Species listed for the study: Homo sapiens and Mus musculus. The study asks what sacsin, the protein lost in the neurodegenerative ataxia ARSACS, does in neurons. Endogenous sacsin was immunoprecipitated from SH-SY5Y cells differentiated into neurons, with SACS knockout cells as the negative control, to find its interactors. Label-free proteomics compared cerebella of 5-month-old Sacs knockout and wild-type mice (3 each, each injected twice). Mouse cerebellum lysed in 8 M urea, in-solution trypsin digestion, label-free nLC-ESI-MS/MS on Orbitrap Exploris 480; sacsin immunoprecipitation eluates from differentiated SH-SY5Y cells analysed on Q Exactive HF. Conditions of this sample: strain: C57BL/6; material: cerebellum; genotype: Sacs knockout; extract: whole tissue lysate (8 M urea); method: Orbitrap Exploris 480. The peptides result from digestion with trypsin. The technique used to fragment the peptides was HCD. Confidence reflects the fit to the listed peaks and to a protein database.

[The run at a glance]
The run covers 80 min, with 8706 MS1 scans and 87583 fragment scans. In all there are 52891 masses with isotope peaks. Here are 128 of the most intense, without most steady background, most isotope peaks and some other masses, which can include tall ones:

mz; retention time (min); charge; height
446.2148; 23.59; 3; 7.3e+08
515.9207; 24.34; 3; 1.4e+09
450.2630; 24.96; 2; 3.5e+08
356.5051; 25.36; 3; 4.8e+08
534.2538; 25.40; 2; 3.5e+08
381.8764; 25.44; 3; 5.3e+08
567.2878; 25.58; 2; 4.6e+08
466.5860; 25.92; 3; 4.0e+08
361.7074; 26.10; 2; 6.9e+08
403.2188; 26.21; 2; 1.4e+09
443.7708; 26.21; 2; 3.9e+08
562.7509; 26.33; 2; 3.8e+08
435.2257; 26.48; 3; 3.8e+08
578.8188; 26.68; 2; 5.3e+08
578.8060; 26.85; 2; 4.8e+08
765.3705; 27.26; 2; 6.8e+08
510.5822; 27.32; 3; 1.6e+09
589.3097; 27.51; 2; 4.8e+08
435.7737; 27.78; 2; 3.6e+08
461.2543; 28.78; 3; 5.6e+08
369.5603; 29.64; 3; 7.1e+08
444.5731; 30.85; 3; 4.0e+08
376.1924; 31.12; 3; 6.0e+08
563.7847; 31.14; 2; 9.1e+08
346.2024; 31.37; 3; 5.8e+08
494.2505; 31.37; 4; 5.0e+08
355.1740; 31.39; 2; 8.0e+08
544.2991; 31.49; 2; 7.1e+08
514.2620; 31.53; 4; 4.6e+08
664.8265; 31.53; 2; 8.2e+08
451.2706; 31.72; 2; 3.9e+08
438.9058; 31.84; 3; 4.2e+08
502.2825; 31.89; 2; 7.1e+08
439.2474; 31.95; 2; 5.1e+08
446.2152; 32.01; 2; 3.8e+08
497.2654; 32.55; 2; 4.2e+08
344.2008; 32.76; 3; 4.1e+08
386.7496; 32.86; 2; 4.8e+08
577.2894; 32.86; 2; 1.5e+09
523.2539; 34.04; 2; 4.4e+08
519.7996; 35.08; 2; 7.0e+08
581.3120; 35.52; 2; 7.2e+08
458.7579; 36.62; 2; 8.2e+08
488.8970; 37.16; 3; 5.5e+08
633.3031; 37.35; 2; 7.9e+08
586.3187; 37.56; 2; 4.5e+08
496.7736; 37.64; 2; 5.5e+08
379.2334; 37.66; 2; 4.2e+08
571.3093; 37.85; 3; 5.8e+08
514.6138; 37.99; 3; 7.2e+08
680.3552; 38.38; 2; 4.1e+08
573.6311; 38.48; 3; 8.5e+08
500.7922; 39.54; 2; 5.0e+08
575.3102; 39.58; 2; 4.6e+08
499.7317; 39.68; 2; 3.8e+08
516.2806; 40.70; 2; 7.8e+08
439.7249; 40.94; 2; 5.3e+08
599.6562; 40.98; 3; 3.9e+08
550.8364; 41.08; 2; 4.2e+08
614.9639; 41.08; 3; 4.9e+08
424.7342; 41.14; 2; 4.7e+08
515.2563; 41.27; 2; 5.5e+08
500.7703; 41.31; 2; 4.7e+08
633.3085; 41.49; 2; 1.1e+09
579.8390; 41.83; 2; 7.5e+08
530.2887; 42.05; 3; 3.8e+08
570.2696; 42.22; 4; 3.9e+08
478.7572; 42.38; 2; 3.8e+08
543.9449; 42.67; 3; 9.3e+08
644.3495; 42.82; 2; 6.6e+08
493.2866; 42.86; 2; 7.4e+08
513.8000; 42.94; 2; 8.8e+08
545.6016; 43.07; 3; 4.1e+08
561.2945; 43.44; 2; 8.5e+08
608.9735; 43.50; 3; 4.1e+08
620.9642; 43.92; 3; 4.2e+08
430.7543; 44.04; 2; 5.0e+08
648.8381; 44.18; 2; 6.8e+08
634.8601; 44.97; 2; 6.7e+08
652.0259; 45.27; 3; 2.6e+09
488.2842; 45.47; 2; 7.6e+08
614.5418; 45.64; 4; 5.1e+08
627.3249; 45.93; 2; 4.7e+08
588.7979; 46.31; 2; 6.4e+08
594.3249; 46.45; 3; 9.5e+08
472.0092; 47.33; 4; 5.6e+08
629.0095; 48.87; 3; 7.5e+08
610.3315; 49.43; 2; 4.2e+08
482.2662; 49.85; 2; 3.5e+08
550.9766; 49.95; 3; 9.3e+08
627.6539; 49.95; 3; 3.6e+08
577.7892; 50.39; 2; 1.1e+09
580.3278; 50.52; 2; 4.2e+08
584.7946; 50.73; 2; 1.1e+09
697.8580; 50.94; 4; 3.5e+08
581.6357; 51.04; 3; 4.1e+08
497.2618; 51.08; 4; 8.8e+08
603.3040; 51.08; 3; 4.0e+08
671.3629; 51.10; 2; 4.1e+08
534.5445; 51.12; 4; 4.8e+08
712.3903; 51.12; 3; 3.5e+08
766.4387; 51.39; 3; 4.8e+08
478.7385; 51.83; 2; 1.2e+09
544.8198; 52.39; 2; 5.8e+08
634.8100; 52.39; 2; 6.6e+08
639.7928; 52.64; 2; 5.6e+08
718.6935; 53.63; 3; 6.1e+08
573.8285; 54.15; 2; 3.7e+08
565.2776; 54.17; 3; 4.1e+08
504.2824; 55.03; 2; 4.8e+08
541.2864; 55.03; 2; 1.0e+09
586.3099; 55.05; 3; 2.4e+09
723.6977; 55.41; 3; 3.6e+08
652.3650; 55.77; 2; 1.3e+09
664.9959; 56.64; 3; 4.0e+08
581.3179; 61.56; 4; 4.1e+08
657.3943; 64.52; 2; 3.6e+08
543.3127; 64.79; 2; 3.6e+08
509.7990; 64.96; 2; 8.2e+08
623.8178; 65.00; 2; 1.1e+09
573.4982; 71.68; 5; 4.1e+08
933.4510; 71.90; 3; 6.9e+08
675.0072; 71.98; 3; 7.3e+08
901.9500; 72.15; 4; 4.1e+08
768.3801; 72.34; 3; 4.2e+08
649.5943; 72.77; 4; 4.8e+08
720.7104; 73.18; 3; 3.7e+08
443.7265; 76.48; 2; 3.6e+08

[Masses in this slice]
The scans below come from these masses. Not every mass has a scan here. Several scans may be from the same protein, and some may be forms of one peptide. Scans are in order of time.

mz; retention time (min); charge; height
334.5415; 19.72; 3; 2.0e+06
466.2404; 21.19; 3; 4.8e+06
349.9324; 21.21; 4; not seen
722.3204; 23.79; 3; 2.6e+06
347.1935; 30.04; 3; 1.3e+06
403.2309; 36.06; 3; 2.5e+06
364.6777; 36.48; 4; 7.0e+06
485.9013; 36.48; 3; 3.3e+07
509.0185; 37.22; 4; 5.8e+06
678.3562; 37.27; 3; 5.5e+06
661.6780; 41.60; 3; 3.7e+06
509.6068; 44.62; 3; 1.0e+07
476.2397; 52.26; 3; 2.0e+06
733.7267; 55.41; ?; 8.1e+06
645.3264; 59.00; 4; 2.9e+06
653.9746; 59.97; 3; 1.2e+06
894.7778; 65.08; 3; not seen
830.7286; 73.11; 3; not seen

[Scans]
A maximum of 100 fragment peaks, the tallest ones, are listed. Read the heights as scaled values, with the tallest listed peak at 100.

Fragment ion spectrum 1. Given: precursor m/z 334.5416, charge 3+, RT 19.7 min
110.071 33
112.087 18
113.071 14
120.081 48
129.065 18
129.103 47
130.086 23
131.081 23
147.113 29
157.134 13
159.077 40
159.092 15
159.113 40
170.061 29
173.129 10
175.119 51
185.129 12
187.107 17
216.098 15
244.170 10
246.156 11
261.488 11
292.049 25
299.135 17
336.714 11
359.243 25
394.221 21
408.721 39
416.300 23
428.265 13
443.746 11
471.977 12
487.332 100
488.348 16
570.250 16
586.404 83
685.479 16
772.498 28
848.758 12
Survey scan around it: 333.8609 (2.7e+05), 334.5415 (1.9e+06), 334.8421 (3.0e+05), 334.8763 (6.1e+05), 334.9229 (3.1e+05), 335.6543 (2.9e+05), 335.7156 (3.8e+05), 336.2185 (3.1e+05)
Best candidate: TGASVVAIRK
Reliability: 0.99
Matched peaks:
* 112.087 = imm. R-17
* 129.103 = y1-18
* 130.086 = y1-17
* 131.081 = a2
* 147.113 = y1
* 159.077 = b2
* 216.098 = internal GAS
* 244.170 = y4^2+
* 299.135 = b4-18
* 416.300 = y3
* 487.332 = y4
* 586.404 = y5
* 685.479 = y6
* 772.498 = y7

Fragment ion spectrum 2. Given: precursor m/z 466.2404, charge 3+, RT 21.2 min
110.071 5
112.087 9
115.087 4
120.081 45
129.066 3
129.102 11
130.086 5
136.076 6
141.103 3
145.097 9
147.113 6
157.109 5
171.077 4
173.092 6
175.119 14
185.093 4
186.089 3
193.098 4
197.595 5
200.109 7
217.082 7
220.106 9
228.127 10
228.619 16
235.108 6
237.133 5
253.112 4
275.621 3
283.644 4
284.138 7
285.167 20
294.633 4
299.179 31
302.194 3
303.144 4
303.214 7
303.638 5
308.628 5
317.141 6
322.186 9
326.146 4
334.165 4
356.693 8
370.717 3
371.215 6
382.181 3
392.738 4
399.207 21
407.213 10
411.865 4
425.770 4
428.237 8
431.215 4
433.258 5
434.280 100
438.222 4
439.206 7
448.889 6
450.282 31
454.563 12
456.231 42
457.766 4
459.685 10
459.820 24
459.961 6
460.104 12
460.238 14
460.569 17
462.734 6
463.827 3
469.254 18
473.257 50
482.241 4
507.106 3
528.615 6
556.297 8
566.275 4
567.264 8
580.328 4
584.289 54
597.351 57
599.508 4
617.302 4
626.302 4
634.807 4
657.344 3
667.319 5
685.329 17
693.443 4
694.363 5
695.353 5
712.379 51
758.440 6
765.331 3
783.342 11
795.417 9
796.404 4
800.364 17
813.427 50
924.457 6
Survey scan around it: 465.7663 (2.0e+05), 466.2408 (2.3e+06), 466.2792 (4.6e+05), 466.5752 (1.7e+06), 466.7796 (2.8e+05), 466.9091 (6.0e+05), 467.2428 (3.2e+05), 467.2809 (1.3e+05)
Best candidate: RQNGQTDFFRK
Reliability: 0.99
Matched peaks:
* 112.087 = imm. R-17
* 120.081 = imm. F
* 129.102 = y1-18
* 130.086 = y1-17
* 147.113 = y1
* 186.089 = internal GQ
* 200.109 = b3^2+
* 217.082 = internal TD
* 220.106 = b4-17^2+
* 228.619 = b4^2+
* 283.644 = b5-18^2+
* 284.138 = b5-17^2+
* 285.167 = b2
* 299.179 = y4^2+
* 303.214 = y2
* 334.165 = b6-18^2+
* 356.693 = y5^2+
* 371.215 = a3
* 382.181 = b3-17
* 399.207 = b3
* 407.213 = y6^2+
* 428.237 = a4
* 433.258 = y3-17
* 438.222 = b4-18
* 439.206 = b4-17
* 450.282 = y3
* 456.231 = b4
* 460.238 = precursor-18^3+
* 460.569 = precursor-17^3+
* 462.734 = y7-17^2+
* 556.297 = a5
* 566.275 = b5-18
* 567.264 = b5-17
* 580.328 = y4-17
* 584.289 = b5
* 597.351 = y4
* 694.363 = y5-18
* 695.353 = y5-17
* 712.379 = y5
* 783.342 = b7-17
* 795.417 = y6-18
* 796.404 = y6-17
* 800.364 = b7
* 813.427 = y6
* 924.457 = y7-17

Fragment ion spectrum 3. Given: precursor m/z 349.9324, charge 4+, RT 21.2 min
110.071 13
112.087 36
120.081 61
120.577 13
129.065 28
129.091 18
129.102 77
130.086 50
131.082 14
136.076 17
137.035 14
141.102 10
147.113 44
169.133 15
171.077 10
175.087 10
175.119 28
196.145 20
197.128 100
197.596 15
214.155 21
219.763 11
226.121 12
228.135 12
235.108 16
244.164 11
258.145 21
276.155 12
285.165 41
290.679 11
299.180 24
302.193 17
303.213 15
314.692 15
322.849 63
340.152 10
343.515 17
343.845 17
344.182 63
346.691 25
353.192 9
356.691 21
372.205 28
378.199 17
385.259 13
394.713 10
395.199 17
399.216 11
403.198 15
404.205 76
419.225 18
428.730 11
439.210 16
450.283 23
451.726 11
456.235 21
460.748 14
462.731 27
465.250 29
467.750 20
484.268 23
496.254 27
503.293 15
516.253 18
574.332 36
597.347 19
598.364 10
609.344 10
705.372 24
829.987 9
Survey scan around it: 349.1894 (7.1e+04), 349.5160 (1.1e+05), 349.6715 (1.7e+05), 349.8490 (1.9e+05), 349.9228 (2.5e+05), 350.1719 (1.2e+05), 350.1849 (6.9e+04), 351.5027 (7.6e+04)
Same neutral mass as scan 2, in a different charge state and at about the same time. The peaks in common include scan 2's b3, b4, y1, y2, y3, y4, y4^2+ and y5^2+.
Best candidate: RQNGQTDFFRK
Reliability: 0.99
Matched peaks:
* 112.087 = imm. R-17
* 120.081 = imm. F
* 129.102 = y1-18
* 130.086 = y1-17
* 147.113 = y1
* 285.165 = b2
* 299.180 = y4^2+
* 303.213 = y2
* 356.691 = y5^2+
* 399.216 = b3
* 439.210 = b4-17
* 450.283 = y3
* 456.235 = b4
* 462.731 = y7-17^2+
* 597.347 = y4

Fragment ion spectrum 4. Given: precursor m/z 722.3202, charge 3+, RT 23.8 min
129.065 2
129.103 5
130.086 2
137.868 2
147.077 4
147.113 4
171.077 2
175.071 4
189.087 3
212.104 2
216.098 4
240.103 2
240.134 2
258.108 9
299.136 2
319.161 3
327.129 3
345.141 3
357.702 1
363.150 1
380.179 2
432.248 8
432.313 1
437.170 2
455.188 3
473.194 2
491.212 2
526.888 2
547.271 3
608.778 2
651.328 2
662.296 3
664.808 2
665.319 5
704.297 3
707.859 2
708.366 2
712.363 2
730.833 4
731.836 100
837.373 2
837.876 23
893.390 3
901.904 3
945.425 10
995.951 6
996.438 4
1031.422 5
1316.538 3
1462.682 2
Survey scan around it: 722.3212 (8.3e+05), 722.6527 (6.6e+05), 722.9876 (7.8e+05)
Best candidate: SSTSQPDPRTETSEDDLGDK
Reliability: 0.99
Matched peaks:
* 129.103 = y1-18
* 130.086 = y1-17
* 147.077 = a2
* 147.113 = y1
* 171.077 = internal ST-18
* 175.071 = b2
* 189.087 = internal ST
* 216.098 = internal SQ
* 258.108 = b3-18
* 319.161 = y3
* 345.141 = b4-18
* 363.150 = b4
* 432.248 = y4
* 473.194 = b5-18
* 491.212 = b5
* 547.271 = y5
* 662.296 = y6
* 731.836 = y13^2+
* 837.876 = y15^2+
* 893.390 = y16-17^2+
* 901.904 = y16^2+
* 945.425 = y17^2+
* 995.951 = y18^2+
* 1462.682 = y13

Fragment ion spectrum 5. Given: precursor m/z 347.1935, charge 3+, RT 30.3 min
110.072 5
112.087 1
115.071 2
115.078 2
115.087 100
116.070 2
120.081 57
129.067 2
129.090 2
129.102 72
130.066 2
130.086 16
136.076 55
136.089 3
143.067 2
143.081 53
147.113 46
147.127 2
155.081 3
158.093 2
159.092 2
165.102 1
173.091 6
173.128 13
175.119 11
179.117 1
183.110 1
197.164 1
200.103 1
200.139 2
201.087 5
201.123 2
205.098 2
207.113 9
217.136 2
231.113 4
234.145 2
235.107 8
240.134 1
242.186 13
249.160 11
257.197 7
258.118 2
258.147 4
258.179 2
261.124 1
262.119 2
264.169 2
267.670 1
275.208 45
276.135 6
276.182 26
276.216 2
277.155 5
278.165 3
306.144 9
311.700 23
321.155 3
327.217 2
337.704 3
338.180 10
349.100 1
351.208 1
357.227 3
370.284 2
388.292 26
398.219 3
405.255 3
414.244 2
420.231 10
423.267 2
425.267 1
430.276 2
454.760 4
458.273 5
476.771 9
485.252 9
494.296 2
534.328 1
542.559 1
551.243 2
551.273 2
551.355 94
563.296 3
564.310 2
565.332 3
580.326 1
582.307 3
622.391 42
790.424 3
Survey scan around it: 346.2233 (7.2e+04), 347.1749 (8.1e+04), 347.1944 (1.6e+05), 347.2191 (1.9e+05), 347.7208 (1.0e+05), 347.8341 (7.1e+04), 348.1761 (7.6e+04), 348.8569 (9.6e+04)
Best candidate: SLRTPFYR
Reliability: 0.99
Matched peaks:
* 112.087 = imm. R-17
* 120.081 = imm. F
* 136.076 = imm. Y
* 158.093 = y1-17
* 173.128 = a2
* 175.119 = y1
* 179.117 = b3^2+
* 183.110 = b2-18
* 201.123 = b2
* 278.165 = b5^2+
* 321.155 = y2-17
* 338.180 = y2
* 357.227 = b3
* 420.231 = y6^2+
* 430.276 = a4
* 458.273 = b4
* 476.771 = y7^2+
* 485.252 = y3
* 582.307 = y4

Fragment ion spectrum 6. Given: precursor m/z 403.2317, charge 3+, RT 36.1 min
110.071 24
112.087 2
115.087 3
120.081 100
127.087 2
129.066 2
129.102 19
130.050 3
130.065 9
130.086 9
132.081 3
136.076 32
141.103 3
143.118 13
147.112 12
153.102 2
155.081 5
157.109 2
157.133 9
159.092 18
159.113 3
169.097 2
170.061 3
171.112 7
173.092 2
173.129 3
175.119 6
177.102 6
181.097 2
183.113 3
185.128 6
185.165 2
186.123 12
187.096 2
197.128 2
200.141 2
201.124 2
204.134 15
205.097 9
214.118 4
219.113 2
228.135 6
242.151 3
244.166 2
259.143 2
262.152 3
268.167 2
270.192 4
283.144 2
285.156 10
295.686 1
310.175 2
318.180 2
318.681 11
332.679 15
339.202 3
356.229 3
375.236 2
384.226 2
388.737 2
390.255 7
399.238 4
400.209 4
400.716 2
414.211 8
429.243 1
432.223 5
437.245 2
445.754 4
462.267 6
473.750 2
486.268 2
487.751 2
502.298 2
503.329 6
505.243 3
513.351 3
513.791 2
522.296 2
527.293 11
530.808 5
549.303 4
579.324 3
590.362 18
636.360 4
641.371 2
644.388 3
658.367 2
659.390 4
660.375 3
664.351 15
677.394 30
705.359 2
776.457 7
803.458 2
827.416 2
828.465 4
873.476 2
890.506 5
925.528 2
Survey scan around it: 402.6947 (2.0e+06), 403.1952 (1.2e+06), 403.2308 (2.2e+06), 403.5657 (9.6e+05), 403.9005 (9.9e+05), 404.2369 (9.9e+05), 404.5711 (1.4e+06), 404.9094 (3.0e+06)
Best candidate: FGLNVSSISRK
Reliability: 0.99
Matched peaks:
* 112.087 = imm. R-17
* 120.081 = imm. F
* 129.102 = y1-18
* 130.086 = y1-17
* 147.112 = y1
* 177.102 = a2
* 205.097 = b2
* 285.156 = internal GLN
* 295.686 = y5^2+
* 318.180 = b3
* 339.202 = y6^2+
* 384.226 = internal GLNV
* 388.737 = y7^2+
* 414.211 = b4-18
* 432.223 = b4
* 437.245 = y8-17^2+
* 445.754 = y8^2+
* 502.298 = y9^2+
* 503.329 = y4
* 522.296 = y10-17^2+
* 530.808 = y10^2+
* 590.362 = y5
* 659.390 = y6-18
* 660.375 = y6-17
* 677.394 = y6
* 705.359 = b7
* 776.457 = y7
* 873.476 = y8-17
* 890.506 = y8

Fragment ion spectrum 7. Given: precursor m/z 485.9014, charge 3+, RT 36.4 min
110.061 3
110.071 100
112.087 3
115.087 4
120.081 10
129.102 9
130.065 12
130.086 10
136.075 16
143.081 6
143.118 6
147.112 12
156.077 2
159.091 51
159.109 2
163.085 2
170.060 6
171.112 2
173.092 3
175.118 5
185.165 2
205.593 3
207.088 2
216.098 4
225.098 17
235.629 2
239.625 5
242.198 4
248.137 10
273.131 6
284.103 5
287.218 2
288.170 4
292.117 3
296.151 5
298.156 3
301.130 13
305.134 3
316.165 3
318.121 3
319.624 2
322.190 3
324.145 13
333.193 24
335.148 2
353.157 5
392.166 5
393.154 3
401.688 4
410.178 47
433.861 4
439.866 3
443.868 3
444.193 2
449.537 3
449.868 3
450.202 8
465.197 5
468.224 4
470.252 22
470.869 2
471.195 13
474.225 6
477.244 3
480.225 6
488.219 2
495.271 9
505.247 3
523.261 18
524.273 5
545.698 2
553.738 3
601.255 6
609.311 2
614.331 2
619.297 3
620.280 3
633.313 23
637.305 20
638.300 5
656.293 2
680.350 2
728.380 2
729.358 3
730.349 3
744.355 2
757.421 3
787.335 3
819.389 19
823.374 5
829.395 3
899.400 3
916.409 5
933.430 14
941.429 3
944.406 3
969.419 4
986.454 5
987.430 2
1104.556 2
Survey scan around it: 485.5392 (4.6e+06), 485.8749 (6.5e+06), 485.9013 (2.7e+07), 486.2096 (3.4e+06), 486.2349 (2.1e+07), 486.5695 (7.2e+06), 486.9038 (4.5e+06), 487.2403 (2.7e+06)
Best candidate: HSQGINWYHWK
Reliability: 0.99
Matched peaks:
* 110.071 = imm. H
* 129.102 = y1-18
* 130.086 = y1-17
* 136.075 = imm. Y
* 143.118 = internal GI-28
* 147.112 = y1
* 159.091 = imm. W
* 171.112 = internal GI
* 205.593 = b4^2+
* 207.088 = b2-18
* 216.098 = internal SQ
* 225.098 = b2
* 235.629 = y3^2+
* 296.151 = internal HW-28
* 301.130 = internal NW
* 316.165 = y2-17
* 324.145 = internal HW
* 333.193 = y2
* 335.148 = b3-18
* 353.157 = b3
* 392.166 = b4-18
* 393.154 = b4-17
* 401.688 = y5-17^2+
* 410.178 = b4
* 470.252 = y3
* 480.225 = precursor-17^3+
* 505.247 = b5-18
* 523.261 = b5
* 553.738 = b9-17^2+
* 601.255 = internal NWYH
* 609.311 = a6
* 619.297 = b6-18
* 620.280 = b6-17
* 633.313 = y4
* 637.305 = b6
* 819.389 = y5
* 823.374 = b7
* 916.409 = y6-17
* 933.430 = y6
* 969.419 = b8-17
* 986.454 = b8

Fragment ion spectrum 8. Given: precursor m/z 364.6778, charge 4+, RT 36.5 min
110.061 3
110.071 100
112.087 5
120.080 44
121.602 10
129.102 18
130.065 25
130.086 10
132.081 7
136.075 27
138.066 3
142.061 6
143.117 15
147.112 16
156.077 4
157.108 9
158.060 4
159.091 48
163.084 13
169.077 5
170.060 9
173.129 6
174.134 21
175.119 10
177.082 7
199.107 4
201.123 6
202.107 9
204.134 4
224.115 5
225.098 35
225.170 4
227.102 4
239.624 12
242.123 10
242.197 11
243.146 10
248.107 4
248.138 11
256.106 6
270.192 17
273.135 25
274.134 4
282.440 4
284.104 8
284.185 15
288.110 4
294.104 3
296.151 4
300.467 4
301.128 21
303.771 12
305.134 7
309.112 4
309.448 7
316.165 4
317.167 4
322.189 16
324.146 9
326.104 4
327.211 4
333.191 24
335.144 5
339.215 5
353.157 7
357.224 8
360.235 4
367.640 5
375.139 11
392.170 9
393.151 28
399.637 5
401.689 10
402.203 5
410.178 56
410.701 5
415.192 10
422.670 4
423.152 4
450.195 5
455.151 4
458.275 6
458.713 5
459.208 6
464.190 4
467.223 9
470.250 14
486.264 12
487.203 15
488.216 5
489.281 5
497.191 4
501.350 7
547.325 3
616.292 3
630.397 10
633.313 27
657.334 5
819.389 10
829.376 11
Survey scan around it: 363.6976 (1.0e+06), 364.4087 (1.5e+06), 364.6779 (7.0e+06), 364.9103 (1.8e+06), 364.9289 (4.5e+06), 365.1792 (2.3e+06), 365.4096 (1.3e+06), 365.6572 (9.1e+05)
The same neutral mass as scan 7, at another charge and at about the same time. The peaks in common include that scan's b2, b3, b4, y1, y2, y3, y4 and y5.
Best candidate: HSQGINWYHWK
Reliability: 0.99
Matched peaks:
* 110.071 = imm. H
* 129.102 = y1-18
* 130.086 = y1-17
* 136.075 = imm. Y
* 147.112 = y1
* 159.091 = imm. W
* 177.082 = b3^2+
* 225.098 = b2
* 273.135 = internal NW-28
* 296.151 = internal HW-28
* 301.128 = internal NW
* 316.165 = y2-17
* 324.146 = internal HW
* 333.191 = y2
* 335.144 = b3-18
* 353.157 = b3
* 392.170 = b4-18
* 393.151 = b4-17
* 401.689 = y5-17^2+
* 410.178 = b4
* 458.713 = y6-17^2+
* 464.190 = internal NWY
* 467.223 = y6^2+
* 470.250 = y3
* 633.313 = y4
* 819.389 = y5

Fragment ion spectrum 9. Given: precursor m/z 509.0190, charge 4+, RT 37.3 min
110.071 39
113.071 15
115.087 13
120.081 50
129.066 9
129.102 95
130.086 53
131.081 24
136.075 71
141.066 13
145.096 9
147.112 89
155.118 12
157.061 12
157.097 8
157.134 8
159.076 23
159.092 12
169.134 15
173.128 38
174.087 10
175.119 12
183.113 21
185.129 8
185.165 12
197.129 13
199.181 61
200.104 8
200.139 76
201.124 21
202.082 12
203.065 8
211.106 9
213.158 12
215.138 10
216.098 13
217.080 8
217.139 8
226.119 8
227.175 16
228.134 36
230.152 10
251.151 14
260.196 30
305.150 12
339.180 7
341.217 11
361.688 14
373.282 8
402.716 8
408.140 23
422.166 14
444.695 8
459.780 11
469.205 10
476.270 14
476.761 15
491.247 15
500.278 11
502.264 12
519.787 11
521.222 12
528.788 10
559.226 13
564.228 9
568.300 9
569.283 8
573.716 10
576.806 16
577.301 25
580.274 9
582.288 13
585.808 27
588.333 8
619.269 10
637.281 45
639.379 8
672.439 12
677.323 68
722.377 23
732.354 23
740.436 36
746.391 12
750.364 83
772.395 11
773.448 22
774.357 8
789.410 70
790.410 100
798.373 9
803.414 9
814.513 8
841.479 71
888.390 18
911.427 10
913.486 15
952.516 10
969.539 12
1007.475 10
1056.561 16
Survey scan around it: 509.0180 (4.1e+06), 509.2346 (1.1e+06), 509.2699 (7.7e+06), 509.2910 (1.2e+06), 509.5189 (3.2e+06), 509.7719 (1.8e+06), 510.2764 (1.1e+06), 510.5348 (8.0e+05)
Best candidate: TKDEYLINSQTTEHIIK
Reliability: 0.99
Matched peaks:
* 110.071 = imm. H
* 129.102 = y1-18
* 130.086 = y1-17
* 136.075 = imm. Y
* 147.112 = y1
* 230.152 = b2
* 260.196 = y2
* 341.217 = internal LIN
* 373.282 = y3
* 408.140 = internal DEY
* 469.205 = internal TTEH
* 476.270 = y8-18^2+
* 476.761 = y8-17^2+
* 519.787 = y9-18^2+
* 521.222 = internal DEYL
* 528.788 = y9^2+
* 576.806 = y10-18^2+
* 577.301 = y10-17^2+
* 585.808 = y10^2+
* 619.269 = b5-18
* 637.281 = b5
* 639.379 = y5
* 732.354 = b6-18
* 740.436 = y6
* 750.364 = b6
* 841.479 = y7
* 952.516 = y8-17
* 969.539 = y8
* 1056.561 = y9

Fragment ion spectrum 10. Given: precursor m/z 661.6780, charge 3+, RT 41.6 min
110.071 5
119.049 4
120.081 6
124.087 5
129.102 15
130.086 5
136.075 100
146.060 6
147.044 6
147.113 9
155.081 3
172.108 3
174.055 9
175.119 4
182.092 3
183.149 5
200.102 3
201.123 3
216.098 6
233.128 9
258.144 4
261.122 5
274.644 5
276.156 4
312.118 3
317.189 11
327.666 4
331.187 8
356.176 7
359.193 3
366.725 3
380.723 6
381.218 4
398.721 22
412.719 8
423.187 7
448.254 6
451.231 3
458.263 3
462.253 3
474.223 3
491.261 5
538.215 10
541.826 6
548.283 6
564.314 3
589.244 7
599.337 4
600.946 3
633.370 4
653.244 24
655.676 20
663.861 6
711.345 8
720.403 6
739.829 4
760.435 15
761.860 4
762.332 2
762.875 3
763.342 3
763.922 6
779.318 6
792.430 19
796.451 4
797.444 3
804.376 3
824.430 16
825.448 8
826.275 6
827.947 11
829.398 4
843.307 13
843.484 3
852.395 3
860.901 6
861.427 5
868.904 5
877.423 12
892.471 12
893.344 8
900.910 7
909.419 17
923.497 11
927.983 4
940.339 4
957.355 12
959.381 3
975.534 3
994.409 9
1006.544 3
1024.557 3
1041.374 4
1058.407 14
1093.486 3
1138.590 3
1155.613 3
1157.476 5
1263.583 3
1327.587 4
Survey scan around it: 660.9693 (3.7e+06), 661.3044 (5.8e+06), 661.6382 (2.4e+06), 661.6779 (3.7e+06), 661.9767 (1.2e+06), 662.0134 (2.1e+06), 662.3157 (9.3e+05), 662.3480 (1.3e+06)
Best candidate: QAEAGSLEDVGSGRPQLLR
Reliability: 0.90
Matched peaks:
* 172.108 = a2
* 175.119 = y1
* 182.092 = b2-18
* 200.102 = b2
* 312.118 = b3-17
* 541.826 = y10^2+
* 599.337 = y11^2+
* 655.676 = precursor-18^3+
* 663.861 = y12^2+
* 720.403 = y13^2+
* 763.922 = y14^2+
* 792.430 = y15^2+
* 827.947 = y16^2+
* 892.471 = y17^2+
* 927.983 = y18^2+

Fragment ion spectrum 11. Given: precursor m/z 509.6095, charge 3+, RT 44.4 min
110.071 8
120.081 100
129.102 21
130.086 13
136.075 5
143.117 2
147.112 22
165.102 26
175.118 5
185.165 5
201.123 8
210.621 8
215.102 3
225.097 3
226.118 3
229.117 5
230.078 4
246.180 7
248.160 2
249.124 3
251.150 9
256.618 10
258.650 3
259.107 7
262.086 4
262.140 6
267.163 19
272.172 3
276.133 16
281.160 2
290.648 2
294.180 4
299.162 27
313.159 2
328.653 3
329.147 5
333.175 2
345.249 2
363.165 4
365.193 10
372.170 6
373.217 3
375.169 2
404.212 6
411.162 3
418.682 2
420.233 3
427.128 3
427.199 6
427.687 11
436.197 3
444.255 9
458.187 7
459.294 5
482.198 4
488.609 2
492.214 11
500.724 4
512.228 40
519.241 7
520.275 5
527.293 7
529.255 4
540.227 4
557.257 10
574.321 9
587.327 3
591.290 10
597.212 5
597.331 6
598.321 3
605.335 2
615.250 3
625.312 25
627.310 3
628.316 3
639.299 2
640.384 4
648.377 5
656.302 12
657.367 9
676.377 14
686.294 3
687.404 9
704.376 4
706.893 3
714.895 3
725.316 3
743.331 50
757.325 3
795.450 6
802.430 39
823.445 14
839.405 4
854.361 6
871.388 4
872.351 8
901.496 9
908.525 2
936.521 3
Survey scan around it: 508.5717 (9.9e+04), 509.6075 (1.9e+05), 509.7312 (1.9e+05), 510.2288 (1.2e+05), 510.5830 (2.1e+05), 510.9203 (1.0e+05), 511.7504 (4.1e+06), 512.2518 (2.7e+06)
Best candidate: RVVYSAFLM(+15.99)ATPR
Reliability: 0.95
Matched peaks:
* 120.081 = b2-17^2+
* 136.075 = imm. Y
* 175.118 = y1
* 272.172 = y2
* 373.217 = y3
* 444.255 = y4
* 527.293 = y5-64
* 587.327 = b5-18
* 591.290 = y5
* 605.335 = b5
* 627.310 = y11-18^2+
* 648.377 = a6
* 676.377 = b6
* 704.376 = y6
* 795.450 = a7
* 823.445 = b7
* 936.521 = b8
Probable co-eluting peptide: LHNM(+15.99)IVDLDNVVK (3+, m/z 509.27): y1 147.112, y2 246.180, b2 251.150, y3 345.249, b3 365.193, y4 459.294, b4 512.228, y5 574.321, b5 625.312, y6 687.404, y7 802.430, b7 839.405, y8 901.496

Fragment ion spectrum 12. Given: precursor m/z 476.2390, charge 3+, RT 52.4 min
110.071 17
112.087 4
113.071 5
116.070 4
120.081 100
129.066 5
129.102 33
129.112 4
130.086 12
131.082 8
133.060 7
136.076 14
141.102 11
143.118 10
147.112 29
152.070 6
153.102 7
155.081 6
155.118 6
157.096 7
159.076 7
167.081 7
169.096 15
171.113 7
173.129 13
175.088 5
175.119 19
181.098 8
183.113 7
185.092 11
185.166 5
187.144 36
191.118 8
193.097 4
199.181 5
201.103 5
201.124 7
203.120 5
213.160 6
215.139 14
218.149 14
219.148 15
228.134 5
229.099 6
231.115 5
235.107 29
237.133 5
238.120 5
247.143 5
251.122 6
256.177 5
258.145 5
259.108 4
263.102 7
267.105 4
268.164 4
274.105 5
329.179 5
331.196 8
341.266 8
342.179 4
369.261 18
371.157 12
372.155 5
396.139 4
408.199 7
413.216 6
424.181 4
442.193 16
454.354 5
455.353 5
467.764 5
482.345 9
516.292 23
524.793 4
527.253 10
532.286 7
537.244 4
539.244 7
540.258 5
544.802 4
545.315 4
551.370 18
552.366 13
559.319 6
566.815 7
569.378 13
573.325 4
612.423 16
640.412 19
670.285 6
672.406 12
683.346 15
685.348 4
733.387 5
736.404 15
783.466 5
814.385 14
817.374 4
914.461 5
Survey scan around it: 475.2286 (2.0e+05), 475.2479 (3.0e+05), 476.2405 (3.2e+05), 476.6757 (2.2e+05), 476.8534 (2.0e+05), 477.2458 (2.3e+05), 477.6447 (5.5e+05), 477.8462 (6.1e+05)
Best candidate: unidentified

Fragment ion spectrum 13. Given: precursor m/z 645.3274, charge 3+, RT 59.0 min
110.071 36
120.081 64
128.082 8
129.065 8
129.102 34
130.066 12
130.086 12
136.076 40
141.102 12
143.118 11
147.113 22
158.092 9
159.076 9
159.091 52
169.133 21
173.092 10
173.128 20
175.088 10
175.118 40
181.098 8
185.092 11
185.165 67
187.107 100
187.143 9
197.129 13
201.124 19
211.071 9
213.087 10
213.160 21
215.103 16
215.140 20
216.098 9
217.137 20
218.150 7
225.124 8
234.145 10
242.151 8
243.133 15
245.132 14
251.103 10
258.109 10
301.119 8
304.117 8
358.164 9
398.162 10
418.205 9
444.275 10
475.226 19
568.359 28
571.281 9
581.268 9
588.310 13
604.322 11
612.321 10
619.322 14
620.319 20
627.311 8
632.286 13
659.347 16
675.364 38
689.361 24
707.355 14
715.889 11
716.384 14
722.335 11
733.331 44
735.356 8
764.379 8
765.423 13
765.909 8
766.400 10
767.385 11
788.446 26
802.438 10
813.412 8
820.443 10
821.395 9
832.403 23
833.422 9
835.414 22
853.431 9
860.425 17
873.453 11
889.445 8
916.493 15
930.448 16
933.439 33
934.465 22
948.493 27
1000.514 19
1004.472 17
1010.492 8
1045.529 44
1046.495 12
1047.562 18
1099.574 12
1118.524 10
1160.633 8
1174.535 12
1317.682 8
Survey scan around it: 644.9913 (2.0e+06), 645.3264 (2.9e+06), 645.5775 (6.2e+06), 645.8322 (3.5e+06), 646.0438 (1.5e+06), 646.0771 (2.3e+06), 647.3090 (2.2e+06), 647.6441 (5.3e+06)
Best candidate: DVSDTVAFVEW(+15.99)TPPRAK
Reliability: 0.35
Matched peaks:
* 120.081 = imm. F
* 129.102 = y1-18
* 130.086 = y1-17
* 147.113 = y1
* 159.091 = imm. W
* 187.107 = a2
* 201.124 = y2-17
* 215.103 = b2
* 218.150 = y2
* 568.359 = y5
* 659.347 = y11^2+
* 860.425 = y15^2+
* 934.465 = b9
* 1000.514 = y8
* 1099.574 = y9
* 1317.682 = y11

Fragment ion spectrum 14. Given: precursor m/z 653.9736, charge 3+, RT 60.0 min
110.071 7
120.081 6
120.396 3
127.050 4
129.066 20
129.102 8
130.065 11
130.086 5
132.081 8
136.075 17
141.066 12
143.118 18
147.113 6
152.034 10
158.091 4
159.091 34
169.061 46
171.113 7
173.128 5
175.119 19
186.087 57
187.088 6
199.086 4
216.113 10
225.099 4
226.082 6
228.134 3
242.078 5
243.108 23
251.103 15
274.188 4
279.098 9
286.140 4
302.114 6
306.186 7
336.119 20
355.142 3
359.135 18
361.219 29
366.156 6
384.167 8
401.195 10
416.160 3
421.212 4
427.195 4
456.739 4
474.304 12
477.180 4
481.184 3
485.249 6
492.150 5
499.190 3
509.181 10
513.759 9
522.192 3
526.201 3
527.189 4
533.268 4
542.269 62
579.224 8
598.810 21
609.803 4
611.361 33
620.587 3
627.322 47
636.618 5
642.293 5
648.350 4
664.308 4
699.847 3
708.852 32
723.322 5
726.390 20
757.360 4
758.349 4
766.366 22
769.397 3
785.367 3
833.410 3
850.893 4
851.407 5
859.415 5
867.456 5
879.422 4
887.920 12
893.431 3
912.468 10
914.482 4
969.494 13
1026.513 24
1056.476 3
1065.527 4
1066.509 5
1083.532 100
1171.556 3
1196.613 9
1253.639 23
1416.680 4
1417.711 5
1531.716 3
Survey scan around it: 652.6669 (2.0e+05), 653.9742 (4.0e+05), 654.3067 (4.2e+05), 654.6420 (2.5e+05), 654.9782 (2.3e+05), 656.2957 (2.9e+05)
Best candidate: GQGWDYGIGGGWDHISVR
Reliability: 0.99
Matched peaks:
* 110.071 = imm. H
* 136.075 = imm. Y
* 143.118 = internal GI-28
* 158.091 = a2
* 159.091 = imm. W
* 169.061 = b2-17
* 171.113 = internal GI
* 175.119 = y1
* 186.087 = b2
* 187.088 = b2 isotope
* 225.099 = b3-18
* 226.082 = b3-17
* 228.134 = internal GIG
* 243.108 = b3
* 251.103 = internal DY-28
* 274.188 = y2
* 279.098 = internal DY
* 302.114 = internal WD
* 306.186 = y5^2+
* 336.119 = internal DYG
* 359.135 = internal GWD
* 361.219 = y3
* 456.739 = y7^2+
* 474.304 = y4
* 485.249 = y8^2+
* 513.759 = y9^2+
* 526.201 = b5-18
* 527.189 = b5-17
* 533.268 = y10-18^2+
* 542.269 = y10^2+
* 598.810 = y11^2+
* 611.361 = y5
* 627.322 = y12^2+
* 699.847 = y13-18^2+
* 708.852 = y13^2+
* 726.390 = y6
* 757.360 = y14-18^2+
* 766.366 = y14^2+
* 850.893 = y15-17^2+
* 859.415 = y15^2+
* 887.920 = y16^2+
* 912.468 = y7
* 969.494 = y8
* 1026.513 = y9
* 1065.527 = y10-18
* 1066.509 = y10-17
* 1083.532 = y10
* 1196.613 = y11
* 1253.639 = y12
* 1531.716 = y14

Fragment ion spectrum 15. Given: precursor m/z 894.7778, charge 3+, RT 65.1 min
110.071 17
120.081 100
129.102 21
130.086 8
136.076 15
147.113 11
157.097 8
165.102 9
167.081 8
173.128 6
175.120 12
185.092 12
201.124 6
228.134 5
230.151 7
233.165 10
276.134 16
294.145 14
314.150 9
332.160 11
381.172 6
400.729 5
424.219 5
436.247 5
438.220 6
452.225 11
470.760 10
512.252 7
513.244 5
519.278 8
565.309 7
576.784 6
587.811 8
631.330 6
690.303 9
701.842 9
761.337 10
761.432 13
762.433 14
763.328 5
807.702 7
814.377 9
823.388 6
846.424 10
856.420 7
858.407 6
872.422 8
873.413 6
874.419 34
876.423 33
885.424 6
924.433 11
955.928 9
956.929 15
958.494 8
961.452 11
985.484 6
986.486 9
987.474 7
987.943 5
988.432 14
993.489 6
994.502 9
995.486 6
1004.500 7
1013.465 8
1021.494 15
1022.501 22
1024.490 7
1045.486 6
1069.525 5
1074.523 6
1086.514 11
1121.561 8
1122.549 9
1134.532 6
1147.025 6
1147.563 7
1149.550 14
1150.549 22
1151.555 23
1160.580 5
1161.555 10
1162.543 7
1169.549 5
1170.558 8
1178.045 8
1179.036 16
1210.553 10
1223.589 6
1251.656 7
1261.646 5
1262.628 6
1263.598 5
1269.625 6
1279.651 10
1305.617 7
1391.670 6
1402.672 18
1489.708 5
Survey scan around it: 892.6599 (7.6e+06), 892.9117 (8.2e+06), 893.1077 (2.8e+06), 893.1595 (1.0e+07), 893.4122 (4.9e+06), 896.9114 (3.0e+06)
Best candidate: RHPQPLAASFSSPGSSLFSSFSGAMK with an M+1 precursor
Reliability: 0.90
Matched peaks:
* 110.071 = imm. H
* 120.081 = imm. F
* 129.102 = y1-18
* 130.086 = y1-17
* 147.113 = y1
* 332.160 = y3-17
* 400.729 = b7^2+
* 436.247 = b8^2+
* 470.760 = b9-18^2+
* 519.278 = b4
* 587.811 = b11-18^2+
* 631.330 = b12-18^2+
* 701.842 = y14^2+
* 814.377 = y8
* 961.452 = y9
* 1021.494 = b20^2+
* 1024.490 = y21-18^2+
* 1074.523 = y10
* 1086.514 = b21-17^2+
* 1161.555 = y11
* 1251.656 = a12
* 1261.646 = b12-18
* 1262.628 = b12-17
* 1279.651 = b12
* 1305.617 = y13
* 1402.672 = y14
* 1489.708 = y15

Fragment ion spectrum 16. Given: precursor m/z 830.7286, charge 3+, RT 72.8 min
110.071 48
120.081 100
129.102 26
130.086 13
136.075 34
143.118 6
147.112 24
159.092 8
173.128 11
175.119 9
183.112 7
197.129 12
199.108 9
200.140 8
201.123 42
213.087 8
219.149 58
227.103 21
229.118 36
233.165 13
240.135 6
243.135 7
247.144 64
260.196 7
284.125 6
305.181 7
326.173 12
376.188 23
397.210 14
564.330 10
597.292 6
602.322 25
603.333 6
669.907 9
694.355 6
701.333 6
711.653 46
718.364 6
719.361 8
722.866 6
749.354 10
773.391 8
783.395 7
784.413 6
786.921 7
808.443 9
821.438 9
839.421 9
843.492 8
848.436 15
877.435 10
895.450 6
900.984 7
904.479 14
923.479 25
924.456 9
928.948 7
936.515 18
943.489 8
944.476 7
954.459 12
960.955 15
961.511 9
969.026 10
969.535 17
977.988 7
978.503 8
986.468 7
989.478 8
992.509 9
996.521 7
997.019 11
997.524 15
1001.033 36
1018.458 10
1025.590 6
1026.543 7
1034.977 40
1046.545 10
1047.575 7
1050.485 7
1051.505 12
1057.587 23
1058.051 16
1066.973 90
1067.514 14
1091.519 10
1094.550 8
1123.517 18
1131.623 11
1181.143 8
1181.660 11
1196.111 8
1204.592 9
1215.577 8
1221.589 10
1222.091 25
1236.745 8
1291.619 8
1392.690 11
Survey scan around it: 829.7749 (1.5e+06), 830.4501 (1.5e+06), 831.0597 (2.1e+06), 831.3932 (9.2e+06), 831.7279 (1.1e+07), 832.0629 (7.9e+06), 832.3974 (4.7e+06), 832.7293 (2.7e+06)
Best candidate: none found

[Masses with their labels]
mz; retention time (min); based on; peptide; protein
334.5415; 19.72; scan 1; TGASVVAIRK; Hp1bp3
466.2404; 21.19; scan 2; RQNGQTDFFRK; Tnr
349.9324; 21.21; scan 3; RQNGQTDFFRK; Tnr
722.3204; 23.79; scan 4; SSTSQPDPRTETSEDDLGDK; Reep2
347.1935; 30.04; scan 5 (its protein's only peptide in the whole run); SLRTPFYR; Rab9a (or a close relative) (rests on one peptide)
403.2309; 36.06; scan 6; FGLNVSSISRK; Sarnp
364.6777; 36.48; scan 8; HSQGINWYHWK; Tnr
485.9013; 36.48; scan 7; HSQGINWYHWK; Tnr
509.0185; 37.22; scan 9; TKDEYLINSQTTEHIIK; Iars2
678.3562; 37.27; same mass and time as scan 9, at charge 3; TKDEYLINSQTTEHIIK; Iars2
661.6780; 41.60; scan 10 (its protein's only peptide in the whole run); QAEAGSLEDVGSGRPQLLR; Kank4 (rests on one peptide)
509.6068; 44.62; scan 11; RVVYSAFLM(+15.99)ATPR; Eftud2
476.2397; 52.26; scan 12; unknown; -
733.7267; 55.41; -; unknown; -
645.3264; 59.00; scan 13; DVSDTVAFVEW(+15.99)TPPRAK (only a guess); Tnr, if the peptide is right
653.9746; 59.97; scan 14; GQGWDYGIGGGWDHISVR; Tecpr1
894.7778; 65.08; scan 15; RHPQPLAASFSSPGSSLFSSFSGAMK with an M+1 precursor; Syn3
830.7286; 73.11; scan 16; unknown; -

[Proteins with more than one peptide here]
- Scans 2, 3, 7 and 8: 2 peptides of Tenascin-R (Tnr, Q8BYI9). These scans cover residues 1183-1193 and 1317-1327 of its 1358 residues. Scan 13 may belong here too.